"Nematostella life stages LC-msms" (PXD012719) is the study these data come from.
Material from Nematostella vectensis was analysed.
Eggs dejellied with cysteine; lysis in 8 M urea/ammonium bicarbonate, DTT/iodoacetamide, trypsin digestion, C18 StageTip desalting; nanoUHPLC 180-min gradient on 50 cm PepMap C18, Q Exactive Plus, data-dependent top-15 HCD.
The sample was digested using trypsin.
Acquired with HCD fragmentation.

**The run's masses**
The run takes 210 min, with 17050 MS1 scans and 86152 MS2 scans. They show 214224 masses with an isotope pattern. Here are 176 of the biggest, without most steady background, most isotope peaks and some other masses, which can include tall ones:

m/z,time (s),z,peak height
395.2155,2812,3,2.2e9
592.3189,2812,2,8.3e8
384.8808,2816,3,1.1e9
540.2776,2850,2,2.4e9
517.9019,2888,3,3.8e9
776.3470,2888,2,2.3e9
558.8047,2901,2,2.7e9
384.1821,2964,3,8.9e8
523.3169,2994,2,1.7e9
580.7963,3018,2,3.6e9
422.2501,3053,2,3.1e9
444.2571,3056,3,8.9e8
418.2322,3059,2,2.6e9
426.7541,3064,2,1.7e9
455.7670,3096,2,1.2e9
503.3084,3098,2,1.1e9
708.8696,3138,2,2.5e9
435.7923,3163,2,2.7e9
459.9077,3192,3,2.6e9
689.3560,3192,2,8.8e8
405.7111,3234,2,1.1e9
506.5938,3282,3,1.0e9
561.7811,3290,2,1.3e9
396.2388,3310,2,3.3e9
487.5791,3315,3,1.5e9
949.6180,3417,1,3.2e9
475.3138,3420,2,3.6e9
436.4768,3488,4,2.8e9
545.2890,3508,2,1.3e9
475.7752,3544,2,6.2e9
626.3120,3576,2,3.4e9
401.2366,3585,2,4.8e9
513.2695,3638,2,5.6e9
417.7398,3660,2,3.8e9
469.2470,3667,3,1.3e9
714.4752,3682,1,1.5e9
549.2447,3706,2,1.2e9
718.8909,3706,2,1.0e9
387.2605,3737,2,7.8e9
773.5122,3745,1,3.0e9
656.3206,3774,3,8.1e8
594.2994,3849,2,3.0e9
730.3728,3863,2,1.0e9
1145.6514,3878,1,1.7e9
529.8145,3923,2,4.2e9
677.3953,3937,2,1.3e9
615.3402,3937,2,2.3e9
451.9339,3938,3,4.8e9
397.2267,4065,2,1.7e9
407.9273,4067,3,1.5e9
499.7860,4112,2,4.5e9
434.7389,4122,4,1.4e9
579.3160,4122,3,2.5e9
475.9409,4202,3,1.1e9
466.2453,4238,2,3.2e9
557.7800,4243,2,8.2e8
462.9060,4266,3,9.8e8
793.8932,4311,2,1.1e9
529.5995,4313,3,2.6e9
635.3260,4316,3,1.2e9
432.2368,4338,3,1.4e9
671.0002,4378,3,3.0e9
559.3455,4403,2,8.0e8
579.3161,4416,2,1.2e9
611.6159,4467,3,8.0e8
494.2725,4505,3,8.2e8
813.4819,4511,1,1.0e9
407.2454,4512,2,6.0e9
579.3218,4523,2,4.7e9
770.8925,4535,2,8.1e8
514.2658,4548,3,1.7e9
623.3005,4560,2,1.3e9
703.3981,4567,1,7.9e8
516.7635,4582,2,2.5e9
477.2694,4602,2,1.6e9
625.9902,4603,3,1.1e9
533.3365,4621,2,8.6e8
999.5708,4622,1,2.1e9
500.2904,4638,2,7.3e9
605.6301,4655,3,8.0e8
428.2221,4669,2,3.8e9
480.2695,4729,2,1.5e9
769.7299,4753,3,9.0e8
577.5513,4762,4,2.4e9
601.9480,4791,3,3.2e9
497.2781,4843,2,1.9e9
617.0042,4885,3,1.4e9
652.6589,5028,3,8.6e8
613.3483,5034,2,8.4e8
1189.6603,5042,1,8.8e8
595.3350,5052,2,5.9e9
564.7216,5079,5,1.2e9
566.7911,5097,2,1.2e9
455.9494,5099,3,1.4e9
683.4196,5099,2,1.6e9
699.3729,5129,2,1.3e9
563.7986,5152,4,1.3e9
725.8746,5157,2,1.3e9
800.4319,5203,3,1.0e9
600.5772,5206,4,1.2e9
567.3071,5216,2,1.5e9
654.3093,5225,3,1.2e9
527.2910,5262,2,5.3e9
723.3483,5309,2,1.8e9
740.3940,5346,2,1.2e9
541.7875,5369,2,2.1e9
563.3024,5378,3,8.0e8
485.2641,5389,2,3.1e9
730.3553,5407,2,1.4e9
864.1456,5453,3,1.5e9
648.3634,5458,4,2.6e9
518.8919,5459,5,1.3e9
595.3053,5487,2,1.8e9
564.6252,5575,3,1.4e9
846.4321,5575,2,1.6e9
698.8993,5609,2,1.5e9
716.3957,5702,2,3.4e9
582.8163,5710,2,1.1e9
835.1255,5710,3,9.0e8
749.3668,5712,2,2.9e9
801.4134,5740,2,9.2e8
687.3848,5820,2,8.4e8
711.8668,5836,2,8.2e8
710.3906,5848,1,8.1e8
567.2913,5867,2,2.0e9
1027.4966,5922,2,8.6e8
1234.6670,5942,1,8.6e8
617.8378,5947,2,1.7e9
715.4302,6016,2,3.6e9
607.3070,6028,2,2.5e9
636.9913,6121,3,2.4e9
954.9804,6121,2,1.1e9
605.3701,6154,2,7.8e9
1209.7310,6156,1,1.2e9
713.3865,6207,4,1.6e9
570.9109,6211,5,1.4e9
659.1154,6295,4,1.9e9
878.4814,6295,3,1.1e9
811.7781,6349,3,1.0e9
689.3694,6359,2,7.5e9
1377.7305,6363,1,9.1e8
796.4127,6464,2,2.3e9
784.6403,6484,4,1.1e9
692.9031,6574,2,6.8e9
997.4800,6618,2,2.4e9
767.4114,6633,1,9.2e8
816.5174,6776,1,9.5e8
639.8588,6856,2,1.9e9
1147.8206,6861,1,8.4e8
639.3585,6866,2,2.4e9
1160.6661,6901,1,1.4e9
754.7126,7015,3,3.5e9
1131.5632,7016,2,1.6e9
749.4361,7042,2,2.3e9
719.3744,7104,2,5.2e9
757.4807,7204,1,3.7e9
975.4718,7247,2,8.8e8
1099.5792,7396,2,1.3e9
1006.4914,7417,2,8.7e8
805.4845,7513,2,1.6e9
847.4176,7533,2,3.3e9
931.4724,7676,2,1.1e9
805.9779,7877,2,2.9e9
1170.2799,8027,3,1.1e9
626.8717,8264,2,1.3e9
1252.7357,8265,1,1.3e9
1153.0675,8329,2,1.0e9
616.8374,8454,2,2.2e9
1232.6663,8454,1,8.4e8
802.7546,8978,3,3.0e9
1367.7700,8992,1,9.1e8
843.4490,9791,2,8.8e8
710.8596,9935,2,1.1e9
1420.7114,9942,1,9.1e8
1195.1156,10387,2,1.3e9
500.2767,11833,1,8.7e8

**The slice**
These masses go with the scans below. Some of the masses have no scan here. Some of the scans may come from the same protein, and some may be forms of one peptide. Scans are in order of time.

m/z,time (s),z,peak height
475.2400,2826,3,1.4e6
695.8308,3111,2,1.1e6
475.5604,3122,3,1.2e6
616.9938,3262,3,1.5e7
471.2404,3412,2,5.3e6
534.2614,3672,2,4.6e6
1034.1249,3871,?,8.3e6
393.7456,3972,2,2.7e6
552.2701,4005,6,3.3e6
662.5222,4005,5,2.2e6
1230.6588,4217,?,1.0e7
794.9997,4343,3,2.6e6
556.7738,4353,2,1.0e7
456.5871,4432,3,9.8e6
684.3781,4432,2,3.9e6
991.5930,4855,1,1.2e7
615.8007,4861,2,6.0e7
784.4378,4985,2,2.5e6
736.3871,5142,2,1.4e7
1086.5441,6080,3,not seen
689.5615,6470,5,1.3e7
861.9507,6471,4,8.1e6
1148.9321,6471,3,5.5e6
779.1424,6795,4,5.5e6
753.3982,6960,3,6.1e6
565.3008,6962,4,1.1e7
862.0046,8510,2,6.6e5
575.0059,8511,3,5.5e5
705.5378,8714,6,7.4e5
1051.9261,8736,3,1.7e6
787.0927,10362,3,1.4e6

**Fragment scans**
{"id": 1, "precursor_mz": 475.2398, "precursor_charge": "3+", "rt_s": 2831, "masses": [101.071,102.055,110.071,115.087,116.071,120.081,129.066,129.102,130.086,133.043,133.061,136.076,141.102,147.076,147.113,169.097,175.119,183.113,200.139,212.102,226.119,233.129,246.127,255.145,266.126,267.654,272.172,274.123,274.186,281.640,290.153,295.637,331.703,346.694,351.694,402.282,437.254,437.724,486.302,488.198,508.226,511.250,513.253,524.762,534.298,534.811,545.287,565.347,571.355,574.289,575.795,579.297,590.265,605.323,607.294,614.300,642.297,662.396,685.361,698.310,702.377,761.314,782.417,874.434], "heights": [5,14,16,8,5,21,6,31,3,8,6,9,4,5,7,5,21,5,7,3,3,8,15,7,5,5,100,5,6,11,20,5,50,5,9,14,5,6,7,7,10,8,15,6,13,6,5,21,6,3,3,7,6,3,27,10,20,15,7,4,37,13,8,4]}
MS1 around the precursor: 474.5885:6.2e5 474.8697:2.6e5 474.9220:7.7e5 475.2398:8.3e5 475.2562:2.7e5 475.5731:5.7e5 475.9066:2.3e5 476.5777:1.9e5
Proposed peptide: NRQNEPGGAIDPR - 90% / C(+57.02)LKDEDPYVRK via the M+1 peak - 5%
Peak assignments (top candidate): 175.119 (y1), 272.172 (y2), 685.361 (y7), 782.417 (y8), 513.253 (b4), 642.297 (b5), 255.145 (y2-NH3), 614.300 (a5), 212.102 (int(PGG)), 511.250 (int(PGGAID)), 101.071 (imm. Q), 102.055 (imm. E)

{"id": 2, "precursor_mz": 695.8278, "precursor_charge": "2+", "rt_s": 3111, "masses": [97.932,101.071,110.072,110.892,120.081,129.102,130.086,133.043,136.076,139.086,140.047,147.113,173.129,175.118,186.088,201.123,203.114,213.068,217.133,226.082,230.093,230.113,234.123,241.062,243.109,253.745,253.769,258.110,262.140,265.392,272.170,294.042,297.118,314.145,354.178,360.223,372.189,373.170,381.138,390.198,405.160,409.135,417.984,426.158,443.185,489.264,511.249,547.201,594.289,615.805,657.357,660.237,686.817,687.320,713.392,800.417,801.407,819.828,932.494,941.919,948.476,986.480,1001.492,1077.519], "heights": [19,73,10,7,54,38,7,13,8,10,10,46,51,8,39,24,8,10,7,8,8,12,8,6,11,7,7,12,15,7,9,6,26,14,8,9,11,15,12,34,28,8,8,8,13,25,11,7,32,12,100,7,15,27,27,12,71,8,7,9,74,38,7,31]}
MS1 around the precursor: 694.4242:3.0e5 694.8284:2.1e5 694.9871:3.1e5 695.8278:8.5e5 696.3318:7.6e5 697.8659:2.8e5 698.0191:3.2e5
Proposed peptide: ANQEFGSPAVQDK - 90%
Peak assignments: 147.113 (y1), 262.140 (y2), 390.198 (y3), 489.264 (y4), 657.357 (y6), 801.407 (y8), 948.476 (y9), 1077.519 (y10), 186.088 (b2), 314.145 (b3), 443.185 (b4), 129.102 (y1-H2O), 130.086 (y1-NH3), 372.189 (y3-H2O), 373.170 (y3-NH3), 594.289 (y11-H2O^2), 297.118 (b3-NH3), 426.158 (b4-NH3), 687.320 (parent-NH3^2), 230.113 (int(QE-CO)), 243.109 (int(NQ)), 258.110 (int(QE)), 511.249 (int(PAVQD)), 101.071 (imm. Q), 120.081 (imm. F)

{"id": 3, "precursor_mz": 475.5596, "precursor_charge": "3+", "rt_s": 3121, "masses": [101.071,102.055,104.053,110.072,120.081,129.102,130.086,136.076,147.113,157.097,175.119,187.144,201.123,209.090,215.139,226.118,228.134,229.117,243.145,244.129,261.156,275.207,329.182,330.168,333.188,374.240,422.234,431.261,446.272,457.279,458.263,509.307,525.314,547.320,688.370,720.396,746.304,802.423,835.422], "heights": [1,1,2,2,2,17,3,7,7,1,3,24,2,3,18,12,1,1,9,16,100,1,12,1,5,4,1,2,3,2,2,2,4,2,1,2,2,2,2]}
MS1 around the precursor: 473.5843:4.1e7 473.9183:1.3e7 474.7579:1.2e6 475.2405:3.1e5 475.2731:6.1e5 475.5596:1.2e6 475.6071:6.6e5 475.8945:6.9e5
Proposed peptide: ASAHTYDMTISAR via the M+1 peak - 90%
Peak assignments: 175.119 (y1), 333.188 (y3), 446.272 (y4), 547.320 (y5), 746.304 (b7), 104.053 (imm. M), 110.072 (imm. H), 136.076 (imm. Y)

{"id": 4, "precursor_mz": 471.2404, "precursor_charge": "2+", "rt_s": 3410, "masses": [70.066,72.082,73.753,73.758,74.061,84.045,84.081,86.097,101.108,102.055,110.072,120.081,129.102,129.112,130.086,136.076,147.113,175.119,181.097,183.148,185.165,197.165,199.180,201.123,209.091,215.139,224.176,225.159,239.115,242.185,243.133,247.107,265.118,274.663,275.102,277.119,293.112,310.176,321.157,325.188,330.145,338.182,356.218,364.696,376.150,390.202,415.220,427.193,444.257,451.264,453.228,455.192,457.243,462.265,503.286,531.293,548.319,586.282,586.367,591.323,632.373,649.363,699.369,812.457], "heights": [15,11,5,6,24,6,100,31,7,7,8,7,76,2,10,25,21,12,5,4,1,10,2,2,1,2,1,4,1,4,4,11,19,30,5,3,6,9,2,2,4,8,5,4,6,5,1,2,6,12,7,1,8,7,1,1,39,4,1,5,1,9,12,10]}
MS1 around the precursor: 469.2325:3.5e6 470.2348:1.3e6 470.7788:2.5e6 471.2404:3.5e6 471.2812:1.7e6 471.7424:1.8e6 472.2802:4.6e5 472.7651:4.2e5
Proposed peptide: EYTPLYR - 85% / something unlisted - 15%
Peak assignments: 175.119 (y1), 338.182 (y2), 451.264 (y3), 548.319 (y4), 274.663 (y4^2), 649.363 (y5), 325.188 (y5^2), 293.112 (b2), 321.157 (y2-NH3), 531.293 (y4-NH3), 275.102 (b2-H2O), 376.150 (b3-H2O), 586.282 (b5-H2O), 102.055 (a1), 265.118 (a2), 70.066 (imm. P), 74.061 (imm. T), 84.045 (imm. E-H2O), 86.097 (imm. L/I), 129.112 (imm. R), 136.076 (imm. Y)

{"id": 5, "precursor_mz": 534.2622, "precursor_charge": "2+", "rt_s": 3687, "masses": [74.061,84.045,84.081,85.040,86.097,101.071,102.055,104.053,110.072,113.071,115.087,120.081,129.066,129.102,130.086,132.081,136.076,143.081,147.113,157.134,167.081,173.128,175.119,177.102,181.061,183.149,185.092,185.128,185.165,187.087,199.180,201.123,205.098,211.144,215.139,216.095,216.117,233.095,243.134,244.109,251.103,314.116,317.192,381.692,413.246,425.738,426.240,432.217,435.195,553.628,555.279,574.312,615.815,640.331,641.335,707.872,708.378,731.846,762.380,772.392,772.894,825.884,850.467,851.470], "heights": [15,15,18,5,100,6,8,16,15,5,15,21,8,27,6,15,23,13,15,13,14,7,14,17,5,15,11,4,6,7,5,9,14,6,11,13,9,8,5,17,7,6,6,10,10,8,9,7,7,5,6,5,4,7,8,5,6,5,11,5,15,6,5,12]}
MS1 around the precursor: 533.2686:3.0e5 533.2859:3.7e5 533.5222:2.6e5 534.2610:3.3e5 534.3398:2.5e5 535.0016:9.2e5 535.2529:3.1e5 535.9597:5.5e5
Proposed peptide: GFTPDQFQK - 90%
Peak assignments: 147.113 (y1), 762.380 (y6), 381.692 (y6^2), 432.217 (y7^2), 205.098 (b2), 129.102 (y1-H2O), 130.086 (y1-NH3), 187.087 (b2-H2O), 177.102 (a2), 74.061 (imm. T), 84.045 (imm. Q-NH3), 84.081 (imm. K-NH3), 101.071 (imm. Q), 120.081 (imm. F)

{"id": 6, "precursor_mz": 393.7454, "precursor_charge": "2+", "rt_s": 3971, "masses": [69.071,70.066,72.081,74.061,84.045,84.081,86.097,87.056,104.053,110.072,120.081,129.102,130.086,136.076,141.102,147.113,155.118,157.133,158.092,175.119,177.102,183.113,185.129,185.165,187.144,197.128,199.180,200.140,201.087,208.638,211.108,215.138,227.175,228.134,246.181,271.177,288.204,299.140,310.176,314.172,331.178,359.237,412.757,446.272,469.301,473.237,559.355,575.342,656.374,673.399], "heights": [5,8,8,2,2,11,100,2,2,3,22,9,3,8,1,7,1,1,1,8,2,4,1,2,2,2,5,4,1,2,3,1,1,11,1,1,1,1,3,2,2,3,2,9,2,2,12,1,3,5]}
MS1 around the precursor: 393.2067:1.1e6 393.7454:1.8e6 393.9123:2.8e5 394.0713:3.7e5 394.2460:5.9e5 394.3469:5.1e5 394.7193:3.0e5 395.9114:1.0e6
Proposed peptide: INLSALR - 99%
Peak assignments: 175.119 (y1), 288.204 (y2), 359.237 (y3), 446.272 (y4), 559.355 (y5), 673.399 (y6), 228.134 (b2), 158.092 (y1-NH3), 271.177 (y2-NH3), 656.374 (y6-NH3), 211.108 (b2-NH3), 200.140 (a2), 157.133 (int(AL-CO)), 185.129 (int(AL)), 86.097 (imm. L/I), 87.056 (imm. N)

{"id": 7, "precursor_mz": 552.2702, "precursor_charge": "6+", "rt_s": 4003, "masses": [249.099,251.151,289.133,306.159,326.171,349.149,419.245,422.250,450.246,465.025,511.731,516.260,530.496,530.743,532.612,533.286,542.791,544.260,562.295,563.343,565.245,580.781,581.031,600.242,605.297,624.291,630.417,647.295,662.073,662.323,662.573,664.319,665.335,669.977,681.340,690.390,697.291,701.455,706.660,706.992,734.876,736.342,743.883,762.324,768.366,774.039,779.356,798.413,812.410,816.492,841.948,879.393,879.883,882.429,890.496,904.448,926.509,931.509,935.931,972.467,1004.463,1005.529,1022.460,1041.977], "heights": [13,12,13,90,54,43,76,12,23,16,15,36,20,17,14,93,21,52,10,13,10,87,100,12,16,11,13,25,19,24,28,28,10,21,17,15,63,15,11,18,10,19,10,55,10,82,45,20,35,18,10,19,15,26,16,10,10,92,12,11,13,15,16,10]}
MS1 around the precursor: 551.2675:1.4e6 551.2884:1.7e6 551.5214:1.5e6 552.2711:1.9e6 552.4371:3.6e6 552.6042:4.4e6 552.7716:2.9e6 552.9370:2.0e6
Proposed peptide: LAQHITYVHQHSAHPPSHYDPLDMNLMR - 90%
Peak assignments: 306.159 (y2), 419.245 (y3), 533.286 (y4), 664.319 (y5), 779.356 (y6), 706.660 (y18^3), 450.246 (b4), 926.509 (b8), 743.883 (b13^2), 812.410 (b14^2), 681.340 (b18^3), 774.039 (b20^3), 882.429 (b23^3), 289.133 (y2-NH3), 516.260 (y4-NH3), 647.295 (y5-NH3), 762.324 (y6-NH3), 972.467 (y8-NH3), 734.876 (b13-H2O^2), 422.250 (a4), 251.151 (int(HI)), 326.171 (int(DPL)), 600.242 (int(PSHYD)), 697.291 (int(PPSHYD)), 706.992 (y18^3+i)

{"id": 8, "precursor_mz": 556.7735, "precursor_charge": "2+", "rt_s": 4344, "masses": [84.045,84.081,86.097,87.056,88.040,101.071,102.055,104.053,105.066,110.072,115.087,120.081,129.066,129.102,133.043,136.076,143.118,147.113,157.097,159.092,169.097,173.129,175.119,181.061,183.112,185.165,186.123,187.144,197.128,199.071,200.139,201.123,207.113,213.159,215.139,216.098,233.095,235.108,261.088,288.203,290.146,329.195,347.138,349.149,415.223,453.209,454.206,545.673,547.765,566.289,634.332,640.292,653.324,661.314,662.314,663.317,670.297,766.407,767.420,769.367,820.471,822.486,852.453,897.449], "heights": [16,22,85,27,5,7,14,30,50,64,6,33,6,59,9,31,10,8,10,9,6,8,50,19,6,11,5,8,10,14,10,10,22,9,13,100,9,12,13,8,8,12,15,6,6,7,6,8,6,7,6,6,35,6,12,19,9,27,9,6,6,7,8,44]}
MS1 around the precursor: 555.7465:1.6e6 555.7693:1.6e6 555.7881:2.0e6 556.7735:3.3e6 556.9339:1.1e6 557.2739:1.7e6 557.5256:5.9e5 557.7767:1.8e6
Proposed peptide: SQMLSYIDR - 99%
Peak assignments: 175.119 (y1), 290.146 (y2), 566.289 (y4), 653.324 (y5), 766.407 (y6), 897.449 (y7), 216.098 (b2), 347.138 (b3), 199.071 (b2-NH3), 547.765 (parent-H2O^2), 173.129 (int(LS-CO)), 183.112 (int(LS-H2O)), 201.123 (int(LS)), 84.045 (imm. Q-NH3), 86.097 (imm. L/I), 88.040 (imm. D), 101.071 (imm. Q), 104.053 (imm. M), 136.076 (imm. Y)

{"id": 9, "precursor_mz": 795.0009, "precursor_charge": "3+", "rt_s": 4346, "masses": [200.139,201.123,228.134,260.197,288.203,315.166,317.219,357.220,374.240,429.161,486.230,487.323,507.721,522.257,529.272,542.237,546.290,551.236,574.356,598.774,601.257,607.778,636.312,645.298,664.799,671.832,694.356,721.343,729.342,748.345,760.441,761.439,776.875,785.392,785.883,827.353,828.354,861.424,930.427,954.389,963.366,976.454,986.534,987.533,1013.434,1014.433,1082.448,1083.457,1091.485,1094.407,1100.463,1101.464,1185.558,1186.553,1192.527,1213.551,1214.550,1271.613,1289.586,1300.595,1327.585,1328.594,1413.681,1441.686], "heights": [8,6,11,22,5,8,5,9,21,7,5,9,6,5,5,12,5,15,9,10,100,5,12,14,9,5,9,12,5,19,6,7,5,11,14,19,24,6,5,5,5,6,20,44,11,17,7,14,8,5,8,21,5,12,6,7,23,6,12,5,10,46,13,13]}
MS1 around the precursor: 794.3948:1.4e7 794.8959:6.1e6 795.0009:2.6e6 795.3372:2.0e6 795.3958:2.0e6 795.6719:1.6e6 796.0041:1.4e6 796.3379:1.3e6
Proposed peptide: MNKTEDDEMPTDDLSDEEIR - 90%
Peak assignments: 288.203 (y2), 546.290 (y4), 748.345 (y6), 861.424 (y7), 976.454 (y8), 1091.485 (y9), 1192.527 (y10), 1289.586 (y11), 645.298 (y11^2), 963.366 (b8), 1094.407 (b9), 529.272 (y4-NH3)

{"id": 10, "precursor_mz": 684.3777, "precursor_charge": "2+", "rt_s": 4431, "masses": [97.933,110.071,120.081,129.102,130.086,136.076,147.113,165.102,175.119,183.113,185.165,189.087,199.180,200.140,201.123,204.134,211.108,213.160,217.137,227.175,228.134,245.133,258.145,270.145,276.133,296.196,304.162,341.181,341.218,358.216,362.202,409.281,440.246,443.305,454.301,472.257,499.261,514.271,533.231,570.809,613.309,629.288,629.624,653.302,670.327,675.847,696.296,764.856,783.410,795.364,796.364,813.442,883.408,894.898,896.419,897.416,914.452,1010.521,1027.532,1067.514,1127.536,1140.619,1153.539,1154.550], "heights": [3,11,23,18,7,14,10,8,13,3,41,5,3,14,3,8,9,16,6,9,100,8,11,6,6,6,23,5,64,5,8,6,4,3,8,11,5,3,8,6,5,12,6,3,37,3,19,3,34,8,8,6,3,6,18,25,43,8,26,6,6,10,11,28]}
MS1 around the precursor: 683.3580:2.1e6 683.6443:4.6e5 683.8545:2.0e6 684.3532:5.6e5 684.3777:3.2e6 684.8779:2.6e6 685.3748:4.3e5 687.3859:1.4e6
Proposed peptide: INLLMIGNHSAGK - 99%
Peak assignments: 147.113 (y1), 204.134 (y2), 362.202 (y4), 499.261 (y5), 613.309 (y6), 670.327 (y7), 783.410 (y8), 914.452 (y9), 1027.532 (y10), 514.271 (y10^2), 1140.619 (y11), 570.809 (y11^2), 228.134 (b2), 341.218 (b3), 454.301 (b4), 129.102 (y1-H2O), 130.086 (y1-NH3), 258.145 (y3-NH3), 653.302 (y7-NH3), 897.416 (y9-NH3), 211.108 (b2-NH3), 200.140 (a2), 199.180 (int(LL-CO)), 217.137 (int(LM-CO)), 227.175 (int(LL)), 245.133 (int(LM)), 358.216 (int(LLM)), 472.257 (int(NLLM)), 110.071 (imm. H)

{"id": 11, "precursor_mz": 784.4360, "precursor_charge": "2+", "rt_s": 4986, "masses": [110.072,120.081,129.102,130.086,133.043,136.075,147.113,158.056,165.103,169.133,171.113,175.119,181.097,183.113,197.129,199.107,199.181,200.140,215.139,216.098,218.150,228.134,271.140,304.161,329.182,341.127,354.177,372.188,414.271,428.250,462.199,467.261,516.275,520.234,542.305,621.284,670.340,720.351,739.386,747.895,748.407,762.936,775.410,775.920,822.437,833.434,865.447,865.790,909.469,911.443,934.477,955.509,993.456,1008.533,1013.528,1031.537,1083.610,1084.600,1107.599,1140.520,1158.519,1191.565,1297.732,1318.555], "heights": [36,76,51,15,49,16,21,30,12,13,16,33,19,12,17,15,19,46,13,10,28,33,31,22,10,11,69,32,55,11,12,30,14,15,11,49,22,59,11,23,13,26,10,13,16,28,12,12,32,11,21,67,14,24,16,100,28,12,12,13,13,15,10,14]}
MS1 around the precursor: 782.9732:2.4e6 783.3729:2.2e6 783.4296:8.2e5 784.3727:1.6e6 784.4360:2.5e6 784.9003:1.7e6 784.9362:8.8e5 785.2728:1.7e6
Proposed peptide: (+43.01)-NITIKPDESLPVAK - 90%
Peak assignments: 147.113 (y1), 218.150 (y2), 414.271 (y4), 955.509 (y9), 1083.610 (y10), 542.305 (y10^2), 1297.732 (y12), 158.056 (b1), 271.140 (b2), 372.188 (b3), 129.102 (y1-H2O), 130.086 (y1-NH3), 200.140 (y2-H2O), 354.177 (b3-H2O), 467.261 (b4-H2O), 775.920 (parent-NH3^2)

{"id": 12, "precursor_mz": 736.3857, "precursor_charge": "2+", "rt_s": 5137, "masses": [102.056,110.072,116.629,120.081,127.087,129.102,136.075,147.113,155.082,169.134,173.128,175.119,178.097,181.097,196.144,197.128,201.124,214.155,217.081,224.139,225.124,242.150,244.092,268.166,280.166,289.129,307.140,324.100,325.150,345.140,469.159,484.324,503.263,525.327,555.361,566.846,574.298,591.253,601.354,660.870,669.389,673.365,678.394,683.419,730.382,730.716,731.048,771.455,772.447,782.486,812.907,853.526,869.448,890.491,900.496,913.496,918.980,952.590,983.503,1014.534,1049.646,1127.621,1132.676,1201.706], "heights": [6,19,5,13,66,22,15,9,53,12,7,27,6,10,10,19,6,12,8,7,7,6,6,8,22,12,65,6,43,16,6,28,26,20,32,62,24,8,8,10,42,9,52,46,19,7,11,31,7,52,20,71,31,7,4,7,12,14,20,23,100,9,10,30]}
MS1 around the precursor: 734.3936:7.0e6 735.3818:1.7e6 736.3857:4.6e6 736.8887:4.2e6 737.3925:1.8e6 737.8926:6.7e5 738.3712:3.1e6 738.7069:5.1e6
Proposed peptide: TDQINEPILLC(+57.02)R - 80% / something unlisted - 20%
Peak assignments: 175.119 (y1), 771.455 (y6), 900.496 (y7), 1014.534 (y8), 1127.621 (y9), 217.081 (b2), 345.140 (b3), 102.056 (imm. E)

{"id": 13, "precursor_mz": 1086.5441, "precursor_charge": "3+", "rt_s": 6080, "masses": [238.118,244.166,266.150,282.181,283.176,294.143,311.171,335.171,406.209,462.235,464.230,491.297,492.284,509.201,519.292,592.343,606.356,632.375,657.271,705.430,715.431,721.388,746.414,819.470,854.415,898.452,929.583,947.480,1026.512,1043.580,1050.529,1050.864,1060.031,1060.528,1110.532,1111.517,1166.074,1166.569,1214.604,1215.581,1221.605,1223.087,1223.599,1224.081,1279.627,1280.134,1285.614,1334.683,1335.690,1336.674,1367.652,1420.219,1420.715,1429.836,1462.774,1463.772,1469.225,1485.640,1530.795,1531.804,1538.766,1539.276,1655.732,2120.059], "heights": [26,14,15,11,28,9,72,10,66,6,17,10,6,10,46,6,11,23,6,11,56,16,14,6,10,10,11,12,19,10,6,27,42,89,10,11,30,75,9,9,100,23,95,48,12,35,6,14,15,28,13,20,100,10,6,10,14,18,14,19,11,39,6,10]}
Proposed peptide: unidentified

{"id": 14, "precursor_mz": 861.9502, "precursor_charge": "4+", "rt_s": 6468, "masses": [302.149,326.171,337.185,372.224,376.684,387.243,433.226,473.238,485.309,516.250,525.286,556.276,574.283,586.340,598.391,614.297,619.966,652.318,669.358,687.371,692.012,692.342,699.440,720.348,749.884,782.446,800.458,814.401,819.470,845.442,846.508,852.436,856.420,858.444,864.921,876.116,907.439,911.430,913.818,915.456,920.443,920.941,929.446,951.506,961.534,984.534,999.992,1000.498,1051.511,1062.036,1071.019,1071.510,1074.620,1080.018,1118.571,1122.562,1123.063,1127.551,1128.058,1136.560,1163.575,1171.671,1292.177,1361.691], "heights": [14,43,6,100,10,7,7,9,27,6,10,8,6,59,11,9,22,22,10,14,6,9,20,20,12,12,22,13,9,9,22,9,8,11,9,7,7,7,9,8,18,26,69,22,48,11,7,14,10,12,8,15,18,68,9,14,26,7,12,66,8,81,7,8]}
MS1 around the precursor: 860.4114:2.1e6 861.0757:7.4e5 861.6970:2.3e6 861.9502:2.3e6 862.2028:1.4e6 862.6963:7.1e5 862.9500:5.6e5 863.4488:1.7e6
Proposed peptide: YPIHTGLQHSNIHETEPFGLPLDFTLLPQK via the M+2 peak - 99%
Peak assignments: 372.224 (y3), 485.309 (y4), 598.391 (y5), 699.440 (y6), 846.508 (y7), 961.534 (y8), 1074.620 (y9), 1171.671 (y10), 586.340 (y10^2), 1361.691 (b12), 749.884 (b13^2), 814.401 (b14^2), 864.921 (b15^2), 929.446 (b16^2), 619.966 (b16^3), 652.318 (b17^3), 1051.511 (b18^2), 1080.018 (b19^2), 720.348 (b19^3), 1136.560 (b20^2), 915.456 (b24^3), 856.420 (b15-NH3^2), 920.443 (b16-H2O^2), 920.941 (b16-NH3^2), 1071.019 (b19-H2O^2), 1071.510 (b19-NH3^2), 1127.551 (b20-H2O^2), 302.149 (int(PFG)), 326.171 (int(PLD)), 473.238 (int(PLDF)), 574.283 (int(PLDFT)), 687.371 (int(PLDFTL)), 1128.058 (b20-H2O^2+i)

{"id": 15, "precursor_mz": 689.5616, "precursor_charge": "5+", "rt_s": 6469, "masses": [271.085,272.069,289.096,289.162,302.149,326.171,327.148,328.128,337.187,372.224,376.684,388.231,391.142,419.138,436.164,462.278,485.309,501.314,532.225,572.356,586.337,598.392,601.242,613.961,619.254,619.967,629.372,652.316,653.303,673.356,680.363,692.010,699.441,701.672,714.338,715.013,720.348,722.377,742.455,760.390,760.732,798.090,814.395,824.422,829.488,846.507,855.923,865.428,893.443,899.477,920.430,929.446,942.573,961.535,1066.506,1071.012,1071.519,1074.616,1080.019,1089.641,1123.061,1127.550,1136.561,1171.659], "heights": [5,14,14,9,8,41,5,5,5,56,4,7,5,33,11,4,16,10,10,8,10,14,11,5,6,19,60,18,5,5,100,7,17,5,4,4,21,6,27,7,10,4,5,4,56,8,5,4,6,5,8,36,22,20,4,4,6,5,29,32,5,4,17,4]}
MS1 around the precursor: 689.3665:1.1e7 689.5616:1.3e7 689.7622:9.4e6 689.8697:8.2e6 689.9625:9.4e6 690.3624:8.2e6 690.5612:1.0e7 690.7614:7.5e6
Proposed peptide: YPIHTGLQHSNIHETEPFGLPLDFTLLPQK via the M+1 peak - 90%
Peak assignments: 372.224 (y3), 485.309 (y4), 598.392 (y5), 699.441 (y6), 846.507 (y7), 961.535 (y8), 1074.616 (y9), 586.337 (y10^2), 814.395 (b14^2), 929.446 (b16^2), 619.967 (b16^3), 652.316 (b17^3), 1080.019 (b19^2), 720.348 (b19^3), 1136.561 (b20^2), 829.488 (y7-NH3), 893.443 (b8-NH3), 855.923 (b15-H2O^2), 1071.012 (b19-H2O^2), 1127.550 (b20-H2O^2), 302.149 (int(PFG)), 326.171 (int(PLD)), 1071.519 (b19-H2O^2+i)

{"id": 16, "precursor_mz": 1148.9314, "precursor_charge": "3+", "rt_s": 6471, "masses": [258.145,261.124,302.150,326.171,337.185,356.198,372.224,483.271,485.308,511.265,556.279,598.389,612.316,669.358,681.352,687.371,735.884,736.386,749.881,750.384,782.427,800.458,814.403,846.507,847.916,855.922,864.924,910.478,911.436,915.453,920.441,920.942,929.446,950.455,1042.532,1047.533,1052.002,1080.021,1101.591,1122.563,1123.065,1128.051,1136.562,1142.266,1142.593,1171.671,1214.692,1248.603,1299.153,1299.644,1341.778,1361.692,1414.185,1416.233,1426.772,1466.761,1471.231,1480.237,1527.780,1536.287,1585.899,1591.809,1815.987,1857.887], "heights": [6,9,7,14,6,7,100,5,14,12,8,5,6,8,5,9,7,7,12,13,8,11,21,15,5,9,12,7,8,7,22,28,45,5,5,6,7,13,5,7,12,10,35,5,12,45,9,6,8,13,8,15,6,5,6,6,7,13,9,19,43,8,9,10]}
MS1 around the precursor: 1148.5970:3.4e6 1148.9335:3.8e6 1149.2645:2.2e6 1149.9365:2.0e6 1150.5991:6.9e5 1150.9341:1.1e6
Proposed peptide: YPIHTGLQHSNIHETEPFGLPLDFTLLPQK via the M+2 peak - 99%
Peak assignments: 372.224 (y3), 485.308 (y4), 598.389 (y5), 846.507 (y7), 1171.671 (y10), 1341.778 (y12), 1585.899 (y14), 1815.987 (y16), 1416.233 (y25^2), 1466.761 (y26^2), 261.124 (b2), 511.265 (b4), 612.316 (b5), 782.427 (b7), 910.478 (b8), 1047.533 (b9), 1248.603 (b11), 1361.692 (b12), 681.352 (b12^2), 749.881 (b13^2), 814.403 (b14^2), 864.924 (b15^2), 1857.887 (b16), 929.446 (b16^2), 1080.021 (b19^2), 1136.562 (b20^2), 1299.153 (b23^2), 1536.287 (b27^2), 258.145 (y2-NH3), 356.198 (b3-H2O), 855.922 (b15-H2O^2), 920.441 (b16-H2O^2), 920.942 (b16-NH3^2), 1128.051 (b20-NH3^2), 1414.185 (b25-H2O^2), 1471.231 (b26-NH3^2), 1527.780 (b27-NH3^2), 483.271 (a4), 1142.266 (parent-H2O^3), 1142.593 (parent-NH3^3), 302.150 (int(PFG)), 326.171 (int(PLD)), 687.371 (int(PLDFTL)), 750.384 (b13^2+i), 1299.644 (b23^2+i)

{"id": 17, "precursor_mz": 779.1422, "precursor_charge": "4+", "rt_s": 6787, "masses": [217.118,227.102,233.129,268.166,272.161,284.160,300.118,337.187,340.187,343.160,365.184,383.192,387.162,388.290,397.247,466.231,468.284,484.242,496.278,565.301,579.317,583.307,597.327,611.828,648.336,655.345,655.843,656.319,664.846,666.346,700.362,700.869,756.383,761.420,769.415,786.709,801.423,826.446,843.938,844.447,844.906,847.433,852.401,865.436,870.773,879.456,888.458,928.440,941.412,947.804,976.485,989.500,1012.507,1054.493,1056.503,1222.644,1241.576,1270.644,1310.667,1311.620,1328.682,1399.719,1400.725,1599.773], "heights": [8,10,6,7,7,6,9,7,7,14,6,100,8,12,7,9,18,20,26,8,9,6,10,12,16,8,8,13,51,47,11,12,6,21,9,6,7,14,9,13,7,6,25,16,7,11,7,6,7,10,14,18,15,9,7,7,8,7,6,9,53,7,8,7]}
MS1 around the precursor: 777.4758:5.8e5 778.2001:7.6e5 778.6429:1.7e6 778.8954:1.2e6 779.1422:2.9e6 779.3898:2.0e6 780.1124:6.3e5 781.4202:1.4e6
Proposed peptide: ALSTEADFYDKLASSLAPEIYGHEDIKK via the M+2 peak - 90%
Peak assignments: 388.290 (y3), 769.415 (y6), 826.446 (y7), 989.500 (y8), 1328.682 (y11), 664.846 (y11^2), 1399.719 (y12), 700.362 (y12^2), 843.938 (y15^2), 879.456 (y16^2), 870.773 (y23^3), 976.485 (y26^3), 272.161 (b3), 1241.576 (b11), 1599.773 (b15), 1310.667 (y11-H2O), 655.843 (y11-H2O^2), 484.242 (b5-H2O), 340.187 (int(PEI)), 700.869 (y12^2+i), 844.447 (y15^2+i), 1400.725 (y12+i)

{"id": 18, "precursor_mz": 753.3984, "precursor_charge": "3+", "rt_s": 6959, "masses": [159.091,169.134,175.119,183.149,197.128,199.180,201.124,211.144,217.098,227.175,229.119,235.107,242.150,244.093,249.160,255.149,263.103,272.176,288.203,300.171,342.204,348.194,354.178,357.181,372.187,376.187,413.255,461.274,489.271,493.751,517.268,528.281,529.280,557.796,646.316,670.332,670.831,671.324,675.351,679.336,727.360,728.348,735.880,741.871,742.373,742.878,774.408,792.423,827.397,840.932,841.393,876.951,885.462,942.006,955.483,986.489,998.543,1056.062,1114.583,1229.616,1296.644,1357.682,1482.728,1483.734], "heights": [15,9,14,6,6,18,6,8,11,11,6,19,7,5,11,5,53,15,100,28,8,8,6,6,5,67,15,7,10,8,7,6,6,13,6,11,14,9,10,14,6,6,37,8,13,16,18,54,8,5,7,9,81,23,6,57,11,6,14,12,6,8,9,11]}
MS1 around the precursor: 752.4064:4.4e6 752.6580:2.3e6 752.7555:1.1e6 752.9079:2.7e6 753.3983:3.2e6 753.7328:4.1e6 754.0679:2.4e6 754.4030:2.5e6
Proposed peptide: FDLLWLIQDKPDKENDLR - 99%
Peak assignments: 175.119 (y1), 288.203 (y2), 517.268 (y4), 646.316 (y5), 774.408 (y6), 986.489 (y8), 493.751 (y8^2), 1114.583 (y9), 557.796 (y9^2), 1229.616 (y10), 1357.682 (y11), 679.336 (y11^2), 735.880 (y12^2), 792.423 (y13^2), 885.462 (y14^2), 942.006 (y15^2), 998.543 (y16^2), 1056.062 (y17^2), 263.103 (b2), 376.187 (b3), 489.271 (b4), 675.351 (b5), 670.332 (y11-H2O^2), 670.831 (y11-NH3^2), 727.360 (y12-NH3^2), 876.951 (y14-NH3^2), 235.107 (a2), 348.194 (a3), 461.274 (a4), 199.180 (int(LL-CO)), 201.124 (int(DL-CO)), 227.175 (int(LL)), 229.119 (int(DL)), 242.150 (int(IQ)), 244.093 (int(QD)), 272.176 (int(LW-CO)), 300.171 (int(LW)), 342.204 (int(DLL)), 372.187 (int(QDK)), 413.255 (int(LLW)), 528.281 (int(DLLW)), 159.091 (imm. W)

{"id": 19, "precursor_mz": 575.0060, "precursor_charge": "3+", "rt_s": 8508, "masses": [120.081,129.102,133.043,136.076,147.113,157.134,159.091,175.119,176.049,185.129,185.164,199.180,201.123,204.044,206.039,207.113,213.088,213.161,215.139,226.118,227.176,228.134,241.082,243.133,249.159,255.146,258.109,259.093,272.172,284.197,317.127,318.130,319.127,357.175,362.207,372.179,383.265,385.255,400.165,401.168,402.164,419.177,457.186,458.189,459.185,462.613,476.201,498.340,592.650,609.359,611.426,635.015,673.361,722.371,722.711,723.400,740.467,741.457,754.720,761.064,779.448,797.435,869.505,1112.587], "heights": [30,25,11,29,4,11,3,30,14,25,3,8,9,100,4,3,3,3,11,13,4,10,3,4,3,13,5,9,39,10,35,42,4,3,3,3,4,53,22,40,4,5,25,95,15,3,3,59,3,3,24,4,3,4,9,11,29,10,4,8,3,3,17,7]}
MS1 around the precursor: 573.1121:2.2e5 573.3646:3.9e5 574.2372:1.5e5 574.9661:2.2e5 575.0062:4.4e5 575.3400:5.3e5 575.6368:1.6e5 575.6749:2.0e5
Proposed peptide: LAVVQETLEELLIPR - 99%
Peak assignments: 175.119 (y1), 272.172 (y2), 385.255 (y3), 498.340 (y4), 611.426 (y5), 740.467 (y6), 869.505 (y7), 185.129 (b2), 284.197 (b3), 383.265 (b4), 1112.587 (b10), 255.146 (y2-NH3), 723.400 (b7-H2O), 157.134 (a2), 357.175 (int(VQE)), 372.179 (int(LEE))

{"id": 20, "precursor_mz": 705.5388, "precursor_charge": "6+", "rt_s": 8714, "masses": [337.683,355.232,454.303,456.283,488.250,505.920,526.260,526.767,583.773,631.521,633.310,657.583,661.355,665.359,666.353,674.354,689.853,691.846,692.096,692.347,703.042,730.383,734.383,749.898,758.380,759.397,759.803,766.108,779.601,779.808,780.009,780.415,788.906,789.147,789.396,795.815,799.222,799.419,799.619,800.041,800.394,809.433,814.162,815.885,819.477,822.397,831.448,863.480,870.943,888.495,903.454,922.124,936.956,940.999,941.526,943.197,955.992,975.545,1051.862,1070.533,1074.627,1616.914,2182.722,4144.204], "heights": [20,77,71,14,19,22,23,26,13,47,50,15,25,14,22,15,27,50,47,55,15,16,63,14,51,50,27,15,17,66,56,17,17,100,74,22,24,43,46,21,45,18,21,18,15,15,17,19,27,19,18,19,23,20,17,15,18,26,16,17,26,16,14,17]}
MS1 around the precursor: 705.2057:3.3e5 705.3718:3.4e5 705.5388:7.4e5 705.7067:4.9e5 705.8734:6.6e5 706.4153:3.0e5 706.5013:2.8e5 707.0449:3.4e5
Proposed peptide: SFVTAIKDLVFAGIHTKPSQAAAEIDHLVDVYDDIRDR via the M+2 peak - 90%
Peak assignments: 674.354 (y5), 337.683 (y5^2), 789.396 (y6), 526.260 (y8^2), 583.773 (y9^2), 633.310 (y10^2), 689.853 (y11^2), 758.380 (y12^2), 505.920 (y12^3), 815.885 (y13^2), 936.956 (y15^2), 922.124 (y24^3), 975.545 (b9), 1074.627 (b10), 488.250 (b5-H2O), 456.283 (int(KDLV)), 526.767 (y8^2+i)

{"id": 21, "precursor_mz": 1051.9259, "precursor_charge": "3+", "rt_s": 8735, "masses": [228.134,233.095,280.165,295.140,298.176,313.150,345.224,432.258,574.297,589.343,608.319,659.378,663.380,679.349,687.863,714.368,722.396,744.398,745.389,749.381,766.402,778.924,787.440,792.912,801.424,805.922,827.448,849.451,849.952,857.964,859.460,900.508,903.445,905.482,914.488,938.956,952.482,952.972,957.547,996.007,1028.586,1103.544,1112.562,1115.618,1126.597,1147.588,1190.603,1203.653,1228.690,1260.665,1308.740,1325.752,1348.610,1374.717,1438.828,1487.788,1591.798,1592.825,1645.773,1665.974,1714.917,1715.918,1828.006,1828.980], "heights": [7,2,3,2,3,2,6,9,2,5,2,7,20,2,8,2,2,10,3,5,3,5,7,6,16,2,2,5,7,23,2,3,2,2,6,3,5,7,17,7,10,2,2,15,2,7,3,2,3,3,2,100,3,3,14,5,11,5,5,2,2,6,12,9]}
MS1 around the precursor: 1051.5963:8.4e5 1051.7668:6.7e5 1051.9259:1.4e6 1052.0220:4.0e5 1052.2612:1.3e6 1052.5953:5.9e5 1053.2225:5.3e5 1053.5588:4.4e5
Proposed peptide: no reliable match

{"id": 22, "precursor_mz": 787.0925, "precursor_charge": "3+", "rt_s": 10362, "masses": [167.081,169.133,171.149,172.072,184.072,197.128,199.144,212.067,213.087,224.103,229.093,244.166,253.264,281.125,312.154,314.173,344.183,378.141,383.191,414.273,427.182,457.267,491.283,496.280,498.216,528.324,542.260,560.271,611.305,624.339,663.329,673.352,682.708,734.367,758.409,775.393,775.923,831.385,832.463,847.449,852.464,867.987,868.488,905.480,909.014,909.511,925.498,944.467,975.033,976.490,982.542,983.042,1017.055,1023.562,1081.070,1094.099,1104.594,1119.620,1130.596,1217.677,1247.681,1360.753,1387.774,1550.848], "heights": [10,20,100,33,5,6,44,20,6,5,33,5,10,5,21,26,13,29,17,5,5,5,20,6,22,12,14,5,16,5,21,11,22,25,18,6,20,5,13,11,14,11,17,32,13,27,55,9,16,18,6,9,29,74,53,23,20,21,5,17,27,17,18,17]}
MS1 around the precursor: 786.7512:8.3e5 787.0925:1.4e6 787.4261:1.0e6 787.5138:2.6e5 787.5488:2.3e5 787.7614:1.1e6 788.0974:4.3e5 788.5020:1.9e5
Proposed peptide: VVDPVDAIYGIIKEIAGDASSVK - 90%
Peak assignments: 491.283 (y5), 663.329 (y7), 734.367 (y8), 847.449 (y9), 976.490 (y10), 1104.594 (y11), 1217.677 (y12), 1387.774 (y14), 1550.848 (y15), 775.923 (y15^2), 832.463 (y16^2), 867.987 (y17^2), 925.498 (y18^2), 975.033 (y19^2), 1023.562 (y20^2), 682.708 (y20^3), 1081.070 (y21^2), 1130.596 (y22^2), 199.144 (b2), 314.173 (b3), 868.488 (b17-H2O^2), 171.149 (a2), 169.133 (int(PV-CO)), 197.128 (int(PV)), 213.087 (int(DP)), 312.154 (int(VDP)), 383.191 (int(PVDA)), 427.182 (int(DPVD))

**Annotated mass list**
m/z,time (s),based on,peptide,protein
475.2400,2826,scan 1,NRQNEPGGAIDPR,MCM7
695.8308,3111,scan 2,ANQEFGSPAVQDK,Uncharacterized protein (A7S0Z4)
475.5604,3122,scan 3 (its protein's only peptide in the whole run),ASAHTYDMTISAR via the M+1 peak,Endonuclease/exonuclease/phosphatase domain-containing protein (A7RLW7) (rests on one peptide)
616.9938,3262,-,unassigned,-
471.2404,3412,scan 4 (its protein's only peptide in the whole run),EYTPLYR,Sulfatase N-terminal domain-containing protein (A7SKV6) (rests on one peptide)
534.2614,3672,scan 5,GFTPDQFQK,MCM7
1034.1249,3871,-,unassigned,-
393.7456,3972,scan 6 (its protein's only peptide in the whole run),INLSALR,PX domain-containing protein (A7SQP0) (rests on one peptide)
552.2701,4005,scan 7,LAQHITYVHQHSAHPPSHYDPLDMNLMR,MCM7
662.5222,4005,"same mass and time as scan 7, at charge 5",LAQHITYVHQHSAHPPSHYDPLDMNLMR,MCM7
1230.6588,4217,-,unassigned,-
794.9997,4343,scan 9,MNKTEDDEMPTDDLSDEEIR,MCM7
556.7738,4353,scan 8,SQMLSYIDR,MCM7
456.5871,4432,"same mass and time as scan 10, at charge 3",INLLMIGNHSAGK,Dynamin N-terminal domain-containing protein (A7SJH7)
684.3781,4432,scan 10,INLLMIGNHSAGK,Dynamin N-terminal domain-containing protein (A7SJH7)
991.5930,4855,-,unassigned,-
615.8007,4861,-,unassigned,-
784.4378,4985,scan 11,(+43.01)-NITIKPDESLPVAK,"Asparagine--tRNA ligase, cytoplasmic (A7S2H8)"
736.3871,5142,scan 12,TDQINEPILLC(+57.02)R (uncertain),"Asparagine--tRNA ligase, cytoplasmic (A7S2H8), if the peptide is right"
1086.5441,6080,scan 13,unassigned,-
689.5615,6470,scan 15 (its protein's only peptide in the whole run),YPIHTGLQHSNIHETEPFGLPLDFTLLPQK via the M+1 peak,Sulfatase N-terminal domain-containing protein (A7SKV6) (rests on one peptide)
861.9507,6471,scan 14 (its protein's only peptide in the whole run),YPIHTGLQHSNIHETEPFGLPLDFTLLPQK via the M+2 peak,Sulfatase N-terminal domain-containing protein (A7SKV6) (rests on one peptide)
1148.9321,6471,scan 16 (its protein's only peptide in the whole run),YPIHTGLQHSNIHETEPFGLPLDFTLLPQK via the M+2 peak,Sulfatase N-terminal domain-containing protein (A7SKV6) (rests on one peptide)
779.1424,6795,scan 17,ALSTEADFYDKLASSLAPEIYGHEDIKK via the M+2 peak,MCM7
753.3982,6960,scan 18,FDLLWLIQDKPDKENDLR,MCM7
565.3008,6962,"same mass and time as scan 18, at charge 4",FDLLWLIQDKPDKENDLR,MCM7
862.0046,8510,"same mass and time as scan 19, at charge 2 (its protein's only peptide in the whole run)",LAVVQETLEELLIPR,Uncharacterized protein (A7SC73) (rests on one peptide)
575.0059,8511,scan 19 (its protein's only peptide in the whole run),LAVVQETLEELLIPR,Uncharacterized protein (A7SC73) (rests on one peptide)
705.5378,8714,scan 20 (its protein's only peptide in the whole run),SFVTAIKDLVFAGIHTKPSQAAAEIDHLVDVYDDIRDR via the M+2 peak,Endonuclease/exonuclease/phosphatase domain-containing protein (A7RLW7) (rests on one peptide)
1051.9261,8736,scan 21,unassigned,-
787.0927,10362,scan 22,VVDPVDAIYGIIKEIAGDASSVK,MCM7

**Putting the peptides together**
- Scans 1, 5, 7, 8, 9, 17, 18 and 22: 8 peptides of DNA replication licensing factor MCM7 (MCM7, A7SEF9). These scans cover residues 110-122, 305-352, 388-396, 515-560, 653-675 and 687-695 of its 719 residues.
- Scans 3 and 20: 2 peptides of Endonuclease/exonuclease/phosphatase domain-containing protein (NEMVEDRAFT_v1g35381, A7RLW7). These scans cover residues 58-70 and 115-152 of its 251 residues.
- Scans 4, 14, 15 and 16: 2 peptides of Sulfatase N-terminal domain-containing protein (NEMVEDRAFT_v1g122073, A7SKV6). These scans cover residues 81-110 and 132-138 of its 157 residues.